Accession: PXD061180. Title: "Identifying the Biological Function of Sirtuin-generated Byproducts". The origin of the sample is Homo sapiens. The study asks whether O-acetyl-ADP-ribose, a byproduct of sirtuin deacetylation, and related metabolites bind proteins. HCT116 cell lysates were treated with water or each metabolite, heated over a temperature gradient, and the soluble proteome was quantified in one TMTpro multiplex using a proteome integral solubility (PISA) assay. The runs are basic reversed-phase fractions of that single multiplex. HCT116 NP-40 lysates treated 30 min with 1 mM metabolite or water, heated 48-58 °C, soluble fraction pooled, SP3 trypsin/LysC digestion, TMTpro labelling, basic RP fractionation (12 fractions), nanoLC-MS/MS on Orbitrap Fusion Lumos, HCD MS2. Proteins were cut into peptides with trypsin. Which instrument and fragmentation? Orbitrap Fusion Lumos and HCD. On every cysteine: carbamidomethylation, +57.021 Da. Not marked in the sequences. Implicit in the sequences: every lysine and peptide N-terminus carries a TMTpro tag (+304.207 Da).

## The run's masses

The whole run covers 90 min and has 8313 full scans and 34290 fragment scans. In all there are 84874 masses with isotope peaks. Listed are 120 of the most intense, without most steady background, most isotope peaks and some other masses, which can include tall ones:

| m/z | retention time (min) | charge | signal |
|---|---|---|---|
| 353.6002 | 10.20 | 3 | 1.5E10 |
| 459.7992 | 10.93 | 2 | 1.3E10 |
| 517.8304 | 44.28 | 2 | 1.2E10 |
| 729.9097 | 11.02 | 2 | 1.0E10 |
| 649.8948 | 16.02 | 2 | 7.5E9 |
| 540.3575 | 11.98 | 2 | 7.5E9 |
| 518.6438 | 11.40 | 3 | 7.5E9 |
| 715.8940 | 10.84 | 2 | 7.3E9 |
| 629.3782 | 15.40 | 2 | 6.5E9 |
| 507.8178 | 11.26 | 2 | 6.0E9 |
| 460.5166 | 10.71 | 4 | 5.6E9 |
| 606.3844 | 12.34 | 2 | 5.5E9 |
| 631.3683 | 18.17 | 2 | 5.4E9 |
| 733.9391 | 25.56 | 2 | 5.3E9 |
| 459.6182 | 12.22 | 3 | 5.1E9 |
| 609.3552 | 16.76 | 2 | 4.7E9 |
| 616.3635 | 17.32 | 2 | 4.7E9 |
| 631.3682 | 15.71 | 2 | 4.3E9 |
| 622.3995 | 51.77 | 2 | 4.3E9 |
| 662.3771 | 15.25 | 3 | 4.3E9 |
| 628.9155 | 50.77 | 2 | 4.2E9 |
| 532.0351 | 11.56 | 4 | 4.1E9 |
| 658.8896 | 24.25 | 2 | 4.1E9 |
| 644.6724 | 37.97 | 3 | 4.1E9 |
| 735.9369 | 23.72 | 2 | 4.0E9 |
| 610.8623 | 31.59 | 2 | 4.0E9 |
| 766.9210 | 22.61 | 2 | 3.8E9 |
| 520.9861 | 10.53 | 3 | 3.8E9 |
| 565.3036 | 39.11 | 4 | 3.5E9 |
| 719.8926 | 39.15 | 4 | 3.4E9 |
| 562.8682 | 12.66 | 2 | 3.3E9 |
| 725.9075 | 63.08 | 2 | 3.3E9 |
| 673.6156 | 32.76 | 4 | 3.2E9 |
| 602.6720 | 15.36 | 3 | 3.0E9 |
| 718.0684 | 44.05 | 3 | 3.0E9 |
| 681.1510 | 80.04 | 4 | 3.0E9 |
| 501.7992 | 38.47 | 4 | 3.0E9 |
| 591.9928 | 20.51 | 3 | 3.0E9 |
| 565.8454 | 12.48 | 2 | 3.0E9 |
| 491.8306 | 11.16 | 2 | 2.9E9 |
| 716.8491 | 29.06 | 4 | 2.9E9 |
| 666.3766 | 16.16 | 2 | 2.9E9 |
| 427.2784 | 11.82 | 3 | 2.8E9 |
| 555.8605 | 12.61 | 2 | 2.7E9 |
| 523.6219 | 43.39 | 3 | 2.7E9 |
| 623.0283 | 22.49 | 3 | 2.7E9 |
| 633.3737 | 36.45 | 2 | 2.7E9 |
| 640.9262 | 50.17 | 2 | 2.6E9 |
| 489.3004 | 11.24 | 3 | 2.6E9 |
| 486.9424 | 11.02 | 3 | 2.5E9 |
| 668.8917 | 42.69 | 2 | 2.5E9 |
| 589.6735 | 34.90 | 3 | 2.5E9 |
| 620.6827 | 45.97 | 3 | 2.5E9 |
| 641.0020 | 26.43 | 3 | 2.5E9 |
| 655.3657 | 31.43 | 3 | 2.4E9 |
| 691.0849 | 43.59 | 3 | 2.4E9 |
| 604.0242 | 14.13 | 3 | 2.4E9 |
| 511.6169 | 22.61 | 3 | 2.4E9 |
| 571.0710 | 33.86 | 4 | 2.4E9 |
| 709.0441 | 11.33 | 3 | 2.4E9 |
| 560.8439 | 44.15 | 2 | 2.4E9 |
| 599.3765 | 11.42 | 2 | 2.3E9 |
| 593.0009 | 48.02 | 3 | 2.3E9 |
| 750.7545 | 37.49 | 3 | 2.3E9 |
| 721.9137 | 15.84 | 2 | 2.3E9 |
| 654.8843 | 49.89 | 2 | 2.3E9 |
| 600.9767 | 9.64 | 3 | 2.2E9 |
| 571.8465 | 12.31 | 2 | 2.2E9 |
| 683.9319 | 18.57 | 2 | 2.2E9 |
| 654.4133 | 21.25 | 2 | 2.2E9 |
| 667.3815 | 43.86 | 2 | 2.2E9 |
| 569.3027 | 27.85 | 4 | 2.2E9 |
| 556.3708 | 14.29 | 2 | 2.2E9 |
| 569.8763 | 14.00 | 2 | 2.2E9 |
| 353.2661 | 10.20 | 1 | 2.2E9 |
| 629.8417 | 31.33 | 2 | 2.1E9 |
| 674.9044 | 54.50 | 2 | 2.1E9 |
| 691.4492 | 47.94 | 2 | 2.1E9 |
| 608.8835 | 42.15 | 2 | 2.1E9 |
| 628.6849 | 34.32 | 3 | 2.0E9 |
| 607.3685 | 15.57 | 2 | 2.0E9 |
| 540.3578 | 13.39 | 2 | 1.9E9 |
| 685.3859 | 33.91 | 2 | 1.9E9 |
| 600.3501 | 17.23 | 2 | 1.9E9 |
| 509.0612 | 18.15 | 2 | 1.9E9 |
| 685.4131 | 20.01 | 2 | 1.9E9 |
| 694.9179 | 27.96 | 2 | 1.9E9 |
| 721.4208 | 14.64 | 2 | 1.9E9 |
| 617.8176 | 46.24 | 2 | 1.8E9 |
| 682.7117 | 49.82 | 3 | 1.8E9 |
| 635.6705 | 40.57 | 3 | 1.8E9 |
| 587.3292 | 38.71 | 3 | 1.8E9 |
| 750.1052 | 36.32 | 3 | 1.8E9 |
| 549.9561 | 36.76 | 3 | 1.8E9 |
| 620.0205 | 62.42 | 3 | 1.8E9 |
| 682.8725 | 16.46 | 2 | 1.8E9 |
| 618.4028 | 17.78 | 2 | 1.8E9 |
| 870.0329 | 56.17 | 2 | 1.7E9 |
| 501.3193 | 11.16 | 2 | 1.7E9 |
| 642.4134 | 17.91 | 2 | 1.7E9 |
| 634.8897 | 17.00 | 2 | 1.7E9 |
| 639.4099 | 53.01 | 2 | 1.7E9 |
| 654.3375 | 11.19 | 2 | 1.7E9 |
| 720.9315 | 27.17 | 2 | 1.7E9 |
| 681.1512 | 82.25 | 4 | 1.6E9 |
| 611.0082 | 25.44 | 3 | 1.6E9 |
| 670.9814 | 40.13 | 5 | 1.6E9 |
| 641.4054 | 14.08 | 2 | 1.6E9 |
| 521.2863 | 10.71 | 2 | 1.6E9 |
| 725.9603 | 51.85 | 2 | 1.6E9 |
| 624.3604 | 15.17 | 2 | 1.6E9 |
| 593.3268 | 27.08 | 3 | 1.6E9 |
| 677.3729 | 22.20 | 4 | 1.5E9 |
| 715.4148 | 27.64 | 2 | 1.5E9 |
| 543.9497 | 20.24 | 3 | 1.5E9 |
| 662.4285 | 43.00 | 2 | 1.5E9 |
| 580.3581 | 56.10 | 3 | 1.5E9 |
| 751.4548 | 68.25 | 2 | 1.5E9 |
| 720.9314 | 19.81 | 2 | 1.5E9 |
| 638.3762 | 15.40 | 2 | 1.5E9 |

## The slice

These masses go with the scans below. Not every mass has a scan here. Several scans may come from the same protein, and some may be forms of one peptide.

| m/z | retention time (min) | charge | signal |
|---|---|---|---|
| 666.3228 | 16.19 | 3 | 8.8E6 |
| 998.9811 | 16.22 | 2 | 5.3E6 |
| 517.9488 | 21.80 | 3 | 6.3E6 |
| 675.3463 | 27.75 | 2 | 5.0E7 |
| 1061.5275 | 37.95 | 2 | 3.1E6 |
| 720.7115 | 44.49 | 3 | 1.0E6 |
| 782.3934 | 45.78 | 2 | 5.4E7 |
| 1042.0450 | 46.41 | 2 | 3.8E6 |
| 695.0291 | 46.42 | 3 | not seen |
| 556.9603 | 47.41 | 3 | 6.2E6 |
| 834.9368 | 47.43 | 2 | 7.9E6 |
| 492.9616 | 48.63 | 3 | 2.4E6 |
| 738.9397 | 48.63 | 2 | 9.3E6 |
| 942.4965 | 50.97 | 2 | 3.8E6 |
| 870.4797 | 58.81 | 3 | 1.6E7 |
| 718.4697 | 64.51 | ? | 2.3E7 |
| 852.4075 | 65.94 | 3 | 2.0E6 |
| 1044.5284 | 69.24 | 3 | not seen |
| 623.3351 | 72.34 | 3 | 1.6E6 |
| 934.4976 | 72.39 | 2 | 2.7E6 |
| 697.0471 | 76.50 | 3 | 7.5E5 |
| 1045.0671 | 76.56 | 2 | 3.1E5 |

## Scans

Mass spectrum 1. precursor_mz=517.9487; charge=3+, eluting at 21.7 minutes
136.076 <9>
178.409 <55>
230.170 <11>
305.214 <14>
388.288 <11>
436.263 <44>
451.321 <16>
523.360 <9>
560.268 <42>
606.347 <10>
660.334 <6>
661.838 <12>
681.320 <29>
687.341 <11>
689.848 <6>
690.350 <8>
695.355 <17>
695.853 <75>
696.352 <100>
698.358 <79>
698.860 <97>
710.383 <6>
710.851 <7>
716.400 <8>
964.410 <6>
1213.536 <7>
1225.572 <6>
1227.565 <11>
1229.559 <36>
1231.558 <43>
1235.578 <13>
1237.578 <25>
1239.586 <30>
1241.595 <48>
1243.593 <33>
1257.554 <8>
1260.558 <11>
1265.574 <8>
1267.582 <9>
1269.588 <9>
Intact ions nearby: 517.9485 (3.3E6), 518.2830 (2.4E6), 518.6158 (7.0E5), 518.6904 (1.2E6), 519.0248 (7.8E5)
Ranking: no reliable match

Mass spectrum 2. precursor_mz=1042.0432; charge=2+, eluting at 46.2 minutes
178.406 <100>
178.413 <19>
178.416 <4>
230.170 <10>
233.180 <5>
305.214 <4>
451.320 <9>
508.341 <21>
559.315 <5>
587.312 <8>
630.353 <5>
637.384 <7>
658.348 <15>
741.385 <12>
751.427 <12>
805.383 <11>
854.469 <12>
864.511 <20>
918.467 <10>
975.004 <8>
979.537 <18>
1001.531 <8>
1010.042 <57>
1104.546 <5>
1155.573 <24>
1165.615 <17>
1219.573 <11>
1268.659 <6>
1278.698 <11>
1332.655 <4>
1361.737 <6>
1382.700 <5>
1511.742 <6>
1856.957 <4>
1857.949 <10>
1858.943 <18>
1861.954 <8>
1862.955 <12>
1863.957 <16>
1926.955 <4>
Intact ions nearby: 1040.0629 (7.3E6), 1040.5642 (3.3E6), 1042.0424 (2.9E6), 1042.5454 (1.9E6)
Ranking:
  D(-18.01)GQAM(+15.99)LWDLNEGK, high
Protein: Small ribosomal subunit protein RACK1 (RACK1, P63244)
Assigned peaks: 305.214 -> whole tag, 451.320 -> y1, 508.341 -> y2, 559.315 -> a3, 587.312 -> b3, 630.353 -> a4, 637.384 -> y3, 658.348 -> b4, 741.385 -> b5-CH4SO, 751.427 -> y4, 805.383 -> b5, 854.469 -> b6-CH4SO, 864.511 -> y5, 918.467 -> b6, 979.537 -> y6, 1010.042 -> parent-CH4SO^2, 1104.546 -> b7, 1155.573 -> b8-CH4SO, 1165.615 -> y7, 1219.573 -> b8, 1268.659 -> b9-CH4SO, 1278.698 -> y8, 1332.655 -> b9, 1361.737 -> y9-CH4SO, 1382.700 -> b10-CH4SO, 1511.742 -> b11-CH4SO

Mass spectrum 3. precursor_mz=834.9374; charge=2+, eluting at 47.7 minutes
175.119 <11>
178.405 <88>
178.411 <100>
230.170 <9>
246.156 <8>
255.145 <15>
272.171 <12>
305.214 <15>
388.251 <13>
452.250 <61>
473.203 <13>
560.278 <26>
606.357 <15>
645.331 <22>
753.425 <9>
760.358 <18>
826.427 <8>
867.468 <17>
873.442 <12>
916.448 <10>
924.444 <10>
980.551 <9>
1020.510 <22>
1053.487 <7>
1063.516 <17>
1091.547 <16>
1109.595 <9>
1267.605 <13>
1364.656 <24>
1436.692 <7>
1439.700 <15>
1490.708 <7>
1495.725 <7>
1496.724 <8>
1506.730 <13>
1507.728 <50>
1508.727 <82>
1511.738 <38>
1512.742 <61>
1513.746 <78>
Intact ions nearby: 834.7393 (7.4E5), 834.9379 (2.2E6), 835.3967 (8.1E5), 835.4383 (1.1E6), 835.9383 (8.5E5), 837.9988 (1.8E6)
Ranking:
  PGFFNLESSNPR, very high
Protein: Laminin subunit gamma-1 (LAMC1, P11047)
Assigned peaks: 175.119 -> y1, 255.145 -> y2-NH3, 272.171 -> y2, 305.214 -> whole tag, 560.278 -> y5, 606.357 -> b3, 753.425 -> b4, 826.427 -> parent-NH3^2, 867.468 -> b5, 916.448 -> y8, 980.551 -> b6, 1063.516 -> y9, 1109.595 -> b7, 1267.605 -> y11

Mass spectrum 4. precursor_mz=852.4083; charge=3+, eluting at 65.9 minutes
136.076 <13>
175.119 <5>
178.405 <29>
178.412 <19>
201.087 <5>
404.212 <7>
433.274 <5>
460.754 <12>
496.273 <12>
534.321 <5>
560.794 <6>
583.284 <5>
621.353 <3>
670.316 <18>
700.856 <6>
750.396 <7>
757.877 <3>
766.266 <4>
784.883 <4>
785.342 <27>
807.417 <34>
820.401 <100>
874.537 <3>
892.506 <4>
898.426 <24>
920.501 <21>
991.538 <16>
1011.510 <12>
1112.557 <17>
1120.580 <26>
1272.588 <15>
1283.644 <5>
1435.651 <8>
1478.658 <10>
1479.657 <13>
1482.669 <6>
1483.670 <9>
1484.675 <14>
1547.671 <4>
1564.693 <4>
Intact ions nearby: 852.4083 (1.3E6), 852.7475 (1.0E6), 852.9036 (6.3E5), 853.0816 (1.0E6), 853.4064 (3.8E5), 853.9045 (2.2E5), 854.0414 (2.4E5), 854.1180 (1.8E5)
Ranking:
  QTSEGLAEYCTLIDSSSSFR, high
Protein: Rap guanine nucleotide exchange factor 1 (RAPGEF1, Q13905)
Assigned peaks: 136.076 -> imm. Y, 175.119 -> y1, 201.087 -> internal AE, 433.274 -> b1, 534.321 -> b2, 583.284 -> y5, 621.353 -> b3, 670.316 -> y6, 750.396 -> b4, 785.342 -> y7, 807.417 -> b5, 892.506 -> a6, 898.426 -> y8, 920.501 -> b6, 991.538 -> b7, 1011.510 -> y9, 1112.557 -> y10, 1120.580 -> b8, 1272.588 -> y11, 1283.644 -> b9, 1435.651 -> y12, 1547.671 -> y13-NH3, 1564.693 -> y13

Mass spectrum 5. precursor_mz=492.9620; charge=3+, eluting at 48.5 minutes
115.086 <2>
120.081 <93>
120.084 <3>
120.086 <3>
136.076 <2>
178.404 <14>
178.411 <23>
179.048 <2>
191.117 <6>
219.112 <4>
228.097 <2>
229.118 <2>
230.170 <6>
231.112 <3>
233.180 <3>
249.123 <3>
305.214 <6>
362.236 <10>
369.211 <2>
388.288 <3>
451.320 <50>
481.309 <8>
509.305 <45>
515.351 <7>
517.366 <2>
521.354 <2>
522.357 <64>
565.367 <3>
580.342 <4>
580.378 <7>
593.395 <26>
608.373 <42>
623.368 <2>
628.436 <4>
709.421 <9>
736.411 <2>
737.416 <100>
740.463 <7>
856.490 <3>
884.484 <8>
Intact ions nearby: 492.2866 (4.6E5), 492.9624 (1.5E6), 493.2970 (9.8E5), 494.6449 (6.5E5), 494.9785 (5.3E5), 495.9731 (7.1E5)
Ranking:
  GFVEFAAK, very high
Protein: Paraspeckle component 1 (PSPC1, Q8WXF1)
Assigned peaks: 120.081 -> imm. F, 191.117 -> internal FA-CO, 219.112 -> internal FA, 229.118 -> internal VE, 305.214 -> whole tag, 362.236 -> b1, 451.320 -> y1, 481.309 -> a2, 509.305 -> b2, 522.357 -> y2, 580.378 -> a3, 593.395 -> y3, 608.373 -> b3, 709.421 -> a4, 737.416 -> b4, 740.463 -> y4, 856.490 -> a5, 884.484 -> b5

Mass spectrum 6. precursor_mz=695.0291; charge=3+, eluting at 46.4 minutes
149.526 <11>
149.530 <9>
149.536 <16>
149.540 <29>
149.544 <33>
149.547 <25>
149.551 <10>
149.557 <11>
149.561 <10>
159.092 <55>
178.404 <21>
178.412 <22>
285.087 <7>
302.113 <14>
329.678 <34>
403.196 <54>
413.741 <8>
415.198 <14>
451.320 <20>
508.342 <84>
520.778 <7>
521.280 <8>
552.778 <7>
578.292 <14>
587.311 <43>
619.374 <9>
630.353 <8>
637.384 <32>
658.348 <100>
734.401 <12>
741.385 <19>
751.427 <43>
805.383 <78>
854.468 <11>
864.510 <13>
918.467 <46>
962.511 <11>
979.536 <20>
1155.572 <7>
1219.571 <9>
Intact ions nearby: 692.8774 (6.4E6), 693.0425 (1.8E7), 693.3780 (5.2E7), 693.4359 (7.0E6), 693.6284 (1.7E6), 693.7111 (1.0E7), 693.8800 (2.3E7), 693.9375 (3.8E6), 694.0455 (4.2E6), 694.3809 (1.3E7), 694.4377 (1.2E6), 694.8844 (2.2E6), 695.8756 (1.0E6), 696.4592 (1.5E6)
Same neutral mass as scan 2, at another charge and at about the same time. Shared peaks include scan 2's b6, b8, y1, y2, y3, y4, y5 and y6.
Ranking:
  D(-18.01)GQAM(+15.99)LWDLNEGK, high
Protein: Small ribosomal subunit protein RACK1 (RACK1, P63244)
Assigned peaks: 159.092 -> imm. W, 302.113 -> internal WD, 415.198 -> internal LWD, 451.320 -> y1, 508.342 -> y2, 587.311 -> b3, 619.374 -> y3-H2O, 630.353 -> a4, 637.384 -> y3, 658.348 -> b4, 734.401 -> y4-NH3, 741.385 -> b5-CH4SO, 751.427 -> y4, 805.383 -> b5, 854.468 -> b6-CH4SO, 864.510 -> y5, 918.467 -> b6, 962.511 -> y6-NH3, 979.536 -> y6, 1155.572 -> b8-CH4SO, 1219.571 -> b8

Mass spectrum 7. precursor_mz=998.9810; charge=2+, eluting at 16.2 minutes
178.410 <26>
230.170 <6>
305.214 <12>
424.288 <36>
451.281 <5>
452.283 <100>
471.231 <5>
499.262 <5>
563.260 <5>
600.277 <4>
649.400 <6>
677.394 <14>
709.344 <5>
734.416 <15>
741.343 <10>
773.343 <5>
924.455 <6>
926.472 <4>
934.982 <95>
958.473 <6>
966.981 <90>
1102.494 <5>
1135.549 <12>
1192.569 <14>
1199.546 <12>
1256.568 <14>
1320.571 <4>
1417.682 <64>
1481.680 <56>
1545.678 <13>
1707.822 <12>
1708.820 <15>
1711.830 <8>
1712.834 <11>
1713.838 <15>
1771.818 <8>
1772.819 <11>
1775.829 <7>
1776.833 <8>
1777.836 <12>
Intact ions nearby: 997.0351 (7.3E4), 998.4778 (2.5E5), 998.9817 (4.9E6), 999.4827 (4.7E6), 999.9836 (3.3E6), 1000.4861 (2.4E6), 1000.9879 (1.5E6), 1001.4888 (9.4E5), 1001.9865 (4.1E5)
Ranking:
  FPQGPPSQM(+15.99)GSPM(+15.99)GSR, high
Protein: Paraspeckle component 1 (PSPC1, Q8WXF1)
Assigned peaks: 305.214 -> whole tag, 424.288 -> a1, 452.283 -> b1, 499.262 -> y5-CH4SO, 563.260 -> y5, 649.400 -> a3, 677.394 -> b3, 734.416 -> b4, 741.343 -> y15-CH4SO^2, 773.343 -> y15^2, 966.981 -> parent-CH4SO^2, 1102.494 -> y11-CH4SO, 1199.546 -> y12-CH4SO, 1256.568 -> y13-CH4SO, 1320.571 -> y13, 1417.682 -> b11-NH3, 1481.680 -> y15-CH4SO, 1545.678 -> y15

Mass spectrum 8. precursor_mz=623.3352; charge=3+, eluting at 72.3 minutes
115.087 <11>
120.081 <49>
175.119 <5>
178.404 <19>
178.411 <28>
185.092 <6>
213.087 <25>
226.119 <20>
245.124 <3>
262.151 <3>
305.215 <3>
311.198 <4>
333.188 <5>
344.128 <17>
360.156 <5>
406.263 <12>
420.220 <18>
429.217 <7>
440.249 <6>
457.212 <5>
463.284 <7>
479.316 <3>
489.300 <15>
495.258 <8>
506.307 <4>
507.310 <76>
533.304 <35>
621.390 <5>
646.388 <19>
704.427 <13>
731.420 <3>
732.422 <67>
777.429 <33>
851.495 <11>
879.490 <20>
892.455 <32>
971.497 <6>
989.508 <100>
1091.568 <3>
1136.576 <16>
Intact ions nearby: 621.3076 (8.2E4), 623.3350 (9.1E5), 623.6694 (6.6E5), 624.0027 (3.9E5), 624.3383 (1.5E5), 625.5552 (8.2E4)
Ranking:
  TTPQFPDMILSASR, very high
Protein: Small ribosomal subunit protein RACK1 (RACK1, P63244)
Assigned peaks: 120.081 -> imm. F, 175.119 -> y1, 185.092 -> internal PD-CO, 213.087 -> internal PD, 226.119 -> internal PQ, 245.124 -> y2-NH3, 262.151 -> y2, 305.215 -> whole tag, 333.188 -> y3, 344.128 -> internal PDM, 360.156 -> internal FPD, 406.263 -> b1, 420.220 -> y4, 457.212 -> internal PDMI, 479.316 -> a2, 489.300 -> b2-H2O, 495.258 -> y9^2, 507.310 -> b2, 533.304 -> y5, 646.388 -> y6, 704.427 -> a4, 732.422 -> b4, 777.429 -> y7, 851.495 -> a5, 879.490 -> b5, 892.455 -> y8, 971.497 -> y9-H2O, 989.508 -> y9, 1091.568 -> b7, 1136.576 -> y10

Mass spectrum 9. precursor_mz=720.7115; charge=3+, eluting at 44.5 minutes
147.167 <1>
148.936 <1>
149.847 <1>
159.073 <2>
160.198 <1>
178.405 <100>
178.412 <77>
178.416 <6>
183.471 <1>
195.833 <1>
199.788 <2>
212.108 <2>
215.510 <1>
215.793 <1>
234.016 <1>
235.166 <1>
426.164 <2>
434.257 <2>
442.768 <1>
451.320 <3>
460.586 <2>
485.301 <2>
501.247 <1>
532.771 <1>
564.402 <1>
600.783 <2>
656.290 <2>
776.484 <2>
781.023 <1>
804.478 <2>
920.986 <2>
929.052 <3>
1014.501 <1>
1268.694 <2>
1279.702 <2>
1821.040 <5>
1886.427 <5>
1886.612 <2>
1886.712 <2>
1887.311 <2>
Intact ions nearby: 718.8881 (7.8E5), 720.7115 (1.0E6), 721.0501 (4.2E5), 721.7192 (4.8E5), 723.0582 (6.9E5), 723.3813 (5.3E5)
Ranking: none found

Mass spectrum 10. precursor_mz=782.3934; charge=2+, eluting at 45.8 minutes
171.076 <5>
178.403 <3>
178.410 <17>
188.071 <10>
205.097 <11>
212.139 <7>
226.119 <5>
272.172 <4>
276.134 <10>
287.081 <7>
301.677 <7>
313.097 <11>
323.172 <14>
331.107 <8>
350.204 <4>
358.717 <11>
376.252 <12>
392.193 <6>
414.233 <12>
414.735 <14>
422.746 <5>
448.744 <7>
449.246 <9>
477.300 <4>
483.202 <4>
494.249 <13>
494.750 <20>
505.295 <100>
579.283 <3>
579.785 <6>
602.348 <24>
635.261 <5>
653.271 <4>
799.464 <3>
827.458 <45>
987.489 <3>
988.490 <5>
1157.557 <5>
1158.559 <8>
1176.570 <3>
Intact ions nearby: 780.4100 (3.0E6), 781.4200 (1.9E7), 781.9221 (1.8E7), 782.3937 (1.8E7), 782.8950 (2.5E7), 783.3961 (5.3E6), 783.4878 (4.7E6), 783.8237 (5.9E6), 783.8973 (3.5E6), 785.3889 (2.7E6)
Ranking:
  AEPPQCTSLAW, very high
Protein: Small ribosomal subunit protein RACK1 (RACK1, P63244)
Assigned peaks: 205.097 -> y1, 226.119 -> internal PQ, 276.134 -> y2, 323.172 -> internal PPQ, 376.252 -> b1, 477.300 -> a2, 483.202 -> internal PPQC, 505.295 -> b2, 602.348 -> b3, 799.464 -> a5, 827.458 -> b5, 987.489 -> b6, 1157.557 -> b8-H2O

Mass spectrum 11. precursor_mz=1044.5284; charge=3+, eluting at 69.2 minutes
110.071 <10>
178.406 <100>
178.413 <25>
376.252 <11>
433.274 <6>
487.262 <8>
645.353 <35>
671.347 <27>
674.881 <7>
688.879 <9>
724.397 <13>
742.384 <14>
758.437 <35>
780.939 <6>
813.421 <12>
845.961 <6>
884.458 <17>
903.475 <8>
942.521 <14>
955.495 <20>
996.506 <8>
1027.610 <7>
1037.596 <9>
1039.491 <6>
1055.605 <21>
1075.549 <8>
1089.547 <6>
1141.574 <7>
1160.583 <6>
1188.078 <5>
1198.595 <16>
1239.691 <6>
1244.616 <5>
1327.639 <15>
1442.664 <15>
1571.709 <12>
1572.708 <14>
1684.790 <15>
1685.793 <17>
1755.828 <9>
Ranking:
  AGPDLPSLPSHALEDEGWAAAAPSPGSAR, very high
Protein: Cdc42 effector protein 4 (CDC42EP4, Q9H3Q1)
Assigned peaks: 110.071 -> imm. H, 376.252 -> b1, 433.274 -> b2, 487.262 -> y5, 645.353 -> b4, 671.347 -> y7, 688.879 -> b11^2, 724.397 -> b12^2, 742.384 -> y8, 758.437 -> b5, 780.939 -> b13^2, 813.421 -> y9, 884.458 -> y10, 942.521 -> b7, 955.495 -> y11, 1027.610 -> a8, 1037.596 -> b8-H2O, 1055.605 -> b8, 1141.574 -> y12, 1198.595 -> y13, 1239.691 -> b10, 1327.639 -> y14, 1442.664 -> y15, 1571.709 -> y16, 1572.708 -> y16 iso1, 1684.790 -> y17, 1685.793 -> y17 iso1, 1755.828 -> y18

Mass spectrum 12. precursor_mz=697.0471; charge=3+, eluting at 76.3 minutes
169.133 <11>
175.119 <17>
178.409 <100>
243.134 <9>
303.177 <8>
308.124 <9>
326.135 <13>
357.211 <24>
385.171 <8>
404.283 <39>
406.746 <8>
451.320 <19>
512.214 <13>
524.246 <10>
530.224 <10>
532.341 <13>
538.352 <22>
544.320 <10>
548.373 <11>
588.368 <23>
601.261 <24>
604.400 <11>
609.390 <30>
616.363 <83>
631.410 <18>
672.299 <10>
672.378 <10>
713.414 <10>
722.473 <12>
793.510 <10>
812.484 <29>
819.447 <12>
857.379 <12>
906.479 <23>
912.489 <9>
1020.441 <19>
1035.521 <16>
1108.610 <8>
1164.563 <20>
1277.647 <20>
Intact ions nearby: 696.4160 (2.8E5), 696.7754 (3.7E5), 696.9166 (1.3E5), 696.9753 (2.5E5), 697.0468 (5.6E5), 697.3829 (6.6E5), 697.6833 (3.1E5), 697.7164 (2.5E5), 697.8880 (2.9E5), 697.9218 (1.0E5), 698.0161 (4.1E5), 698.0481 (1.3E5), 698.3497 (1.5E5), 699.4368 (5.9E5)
Ranking:
  VPDPVLEESFQQLQR, very high
Protein: Periplakin (PPL, O60437)
Assigned peaks: 175.119 -> y1, 243.134 -> internal LE, 303.177 -> y2, 404.283 -> b1, 544.320 -> y4, 588.368 -> a3, 616.363 -> b3, 672.378 -> y5, 713.414 -> b4, 812.484 -> b5, 819.447 -> y6, 906.479 -> y7, 1035.521 -> y8, 1164.563 -> y9, 1277.647 -> y10

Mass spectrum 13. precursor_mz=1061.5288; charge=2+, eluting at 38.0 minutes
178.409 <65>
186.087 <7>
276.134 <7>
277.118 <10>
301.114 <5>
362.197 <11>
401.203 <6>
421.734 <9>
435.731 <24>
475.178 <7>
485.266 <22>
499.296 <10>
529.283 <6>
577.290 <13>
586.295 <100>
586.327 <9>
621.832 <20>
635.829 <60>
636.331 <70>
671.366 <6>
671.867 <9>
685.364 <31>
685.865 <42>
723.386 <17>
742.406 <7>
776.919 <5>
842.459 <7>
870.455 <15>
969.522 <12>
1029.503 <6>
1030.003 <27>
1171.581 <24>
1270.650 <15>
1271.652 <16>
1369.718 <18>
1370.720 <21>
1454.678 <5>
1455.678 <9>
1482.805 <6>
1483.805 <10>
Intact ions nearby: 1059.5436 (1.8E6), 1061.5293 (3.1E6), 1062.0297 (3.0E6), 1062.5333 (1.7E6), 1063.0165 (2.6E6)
Ranking:
  GHSHFVSDVVISSDGQF, very high
Protein: Small ribosomal subunit protein RACK1 (RACK1, P63244)
Assigned peaks: 186.087 -> internal GQ, 276.134 -> y2-H2O, 277.118 -> y2-NH3, 301.114 -> internal DGQ, 401.203 -> internal VSDV, 499.296 -> b2, 577.290 -> b8-H2O^2, 586.295 -> b8^2, 586.327 -> b3, 635.829 -> b9^2, 636.331 -> b9^2 iso1, 685.364 -> b10^2, 685.865 -> b10^2 iso1, 723.386 -> b4, 842.459 -> a5, 870.455 -> b5, 969.522 -> b6, 1171.581 -> b8, 1270.650 -> b9, 1271.652 -> b9 iso1, 1369.718 -> b10, 1370.720 -> b10 iso1, 1482.805 -> b11, 1483.805 -> b11 iso1

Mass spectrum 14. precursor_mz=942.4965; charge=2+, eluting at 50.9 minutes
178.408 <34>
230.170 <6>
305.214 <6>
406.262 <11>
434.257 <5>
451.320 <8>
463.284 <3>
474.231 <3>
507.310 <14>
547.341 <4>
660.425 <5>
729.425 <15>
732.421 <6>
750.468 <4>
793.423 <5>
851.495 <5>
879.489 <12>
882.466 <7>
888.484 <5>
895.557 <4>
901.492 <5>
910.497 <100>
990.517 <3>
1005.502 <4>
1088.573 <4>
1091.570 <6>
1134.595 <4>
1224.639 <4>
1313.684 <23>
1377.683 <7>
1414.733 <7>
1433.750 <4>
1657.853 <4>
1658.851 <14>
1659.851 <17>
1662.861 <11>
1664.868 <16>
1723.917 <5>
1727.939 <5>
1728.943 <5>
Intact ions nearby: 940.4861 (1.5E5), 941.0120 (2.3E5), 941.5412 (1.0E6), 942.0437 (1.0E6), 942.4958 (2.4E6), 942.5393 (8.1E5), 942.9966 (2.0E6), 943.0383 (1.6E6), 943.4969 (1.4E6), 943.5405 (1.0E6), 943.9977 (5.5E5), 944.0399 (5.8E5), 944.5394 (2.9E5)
Compared with scan 8, the neutral mass is about 15.99 Da heavier. Recurring here: scan 8's b1, b2, b4, b5 and b7. Moved by the same mass: that scan's y7 to 793.423, y9 to 1005.502.
Ranking:
  TTPQFPDM(+15.99)ILSASR, moderate
Protein: Small ribosomal subunit protein RACK1 (RACK1, P63244), if the peptide is right
Assigned peaks: 305.214 -> whole tag, 406.262 -> b1, 507.310 -> b2, 729.425 -> y7-CH4SO, 732.421 -> b4, 793.423 -> y7, 851.495 -> a5, 879.489 -> b5, 910.497 -> parent-CH4SO^2, 1005.502 -> y9, 1088.573 -> y10-CH4SO, 1091.570 -> b7, 1313.684 -> y12-CH4SO, 1377.683 -> y12, 1414.733 -> y13-CH4SO

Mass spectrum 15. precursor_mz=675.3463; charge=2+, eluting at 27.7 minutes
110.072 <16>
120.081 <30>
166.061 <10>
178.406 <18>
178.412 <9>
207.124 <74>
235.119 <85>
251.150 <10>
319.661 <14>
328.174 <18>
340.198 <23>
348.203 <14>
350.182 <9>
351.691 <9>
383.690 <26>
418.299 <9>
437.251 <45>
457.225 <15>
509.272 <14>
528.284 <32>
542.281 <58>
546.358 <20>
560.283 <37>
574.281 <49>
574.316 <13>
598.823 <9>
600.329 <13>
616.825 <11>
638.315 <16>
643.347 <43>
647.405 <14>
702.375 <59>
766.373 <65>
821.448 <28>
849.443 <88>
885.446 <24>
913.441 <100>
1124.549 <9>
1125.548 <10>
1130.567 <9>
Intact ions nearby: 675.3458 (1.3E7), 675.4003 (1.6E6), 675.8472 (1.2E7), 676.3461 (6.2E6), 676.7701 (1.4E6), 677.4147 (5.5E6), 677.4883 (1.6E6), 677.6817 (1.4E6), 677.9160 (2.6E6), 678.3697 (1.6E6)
Ranking:
  GM(+15.99)EQFPHLA, very high
Protein: Cation-dependent mannose-6-phosphate receptor (M6PR, P20645)
Assigned peaks: 110.072 -> imm. H, 120.081 -> imm. F, 340.198 -> y3, 348.203 -> internal PHL, 437.251 -> y4, 509.272 -> b2, 574.281 -> b7^2, 574.316 -> b3-CH4SO, 638.315 -> b3, 643.347 -> parent-CH4SO^2, 702.375 -> b4-CH4SO, 766.373 -> b4, 849.443 -> b5-CH4SO, 885.446 -> a5, 913.441 -> b5

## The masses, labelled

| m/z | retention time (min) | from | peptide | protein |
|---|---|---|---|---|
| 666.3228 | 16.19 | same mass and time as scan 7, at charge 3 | FPQGPPSQM(+15.99)GSPM(+15.99)GSR | PSPC1 |
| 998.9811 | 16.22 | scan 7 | FPQGPPSQM(+15.99)GSPM(+15.99)GSR | PSPC1 |
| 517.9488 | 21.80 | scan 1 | unknown | - |
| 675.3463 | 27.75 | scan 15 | GM(+15.99)EQFPHLA | M6PR |
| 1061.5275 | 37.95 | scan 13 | GHSHFVSDVVISSDGQF | RACK1 |
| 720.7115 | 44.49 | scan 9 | unknown | - |
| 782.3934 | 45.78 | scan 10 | AEPPQCTSLAW | RACK1 |
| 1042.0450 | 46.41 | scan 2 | D(-18.01)GQAM(+15.99)LWDLNEGK | RACK1 |
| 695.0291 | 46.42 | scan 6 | D(-18.01)GQAM(+15.99)LWDLNEGK | RACK1 |
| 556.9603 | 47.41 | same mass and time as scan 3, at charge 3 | PGFFNLESSNPR | LAMC1 |
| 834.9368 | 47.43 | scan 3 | PGFFNLESSNPR | LAMC1 |
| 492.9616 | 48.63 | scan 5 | GFVEFAAK | PSPC1 |
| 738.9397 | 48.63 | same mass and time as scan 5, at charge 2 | GFVEFAAK | PSPC1 |
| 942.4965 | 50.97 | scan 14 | TTPQFPDM(+15.99)ILSASR (uncertain) | RACK1, if the peptide is right |
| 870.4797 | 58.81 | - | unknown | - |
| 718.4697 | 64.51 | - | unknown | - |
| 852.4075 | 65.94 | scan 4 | QTSEGLAEYCTLIDSSSSFR | RAPGEF1 |
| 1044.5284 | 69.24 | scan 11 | AGPDLPSLPSHALEDEGWAAAAPSPGSAR | CDC42EP4 |
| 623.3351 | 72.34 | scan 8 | TTPQFPDMILSASR | RACK1 |
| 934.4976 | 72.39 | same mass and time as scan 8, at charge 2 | TTPQFPDMILSASR | RACK1 |
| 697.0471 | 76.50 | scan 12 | VPDPVLEESFQQLQR | PPL |
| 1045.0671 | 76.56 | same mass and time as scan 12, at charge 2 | VPDPVLEESFQQLQR | PPL |

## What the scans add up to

- Scans 2, 6, 8, 10 and 13: 4 peptides of Small ribosomal subunit protein RACK1 (RACK1, P63244). These scans cover residues 23-36, 61-77, 213-225 and 281-291 of its 317 residues. Scan 14 may belong here too.
- Scans 5 and 7: 2 peptides of Paraspeckle component 1 (PSPC1, Q8WXF1). These scans cover residues 199-206 and 467-482 of its 523 residues.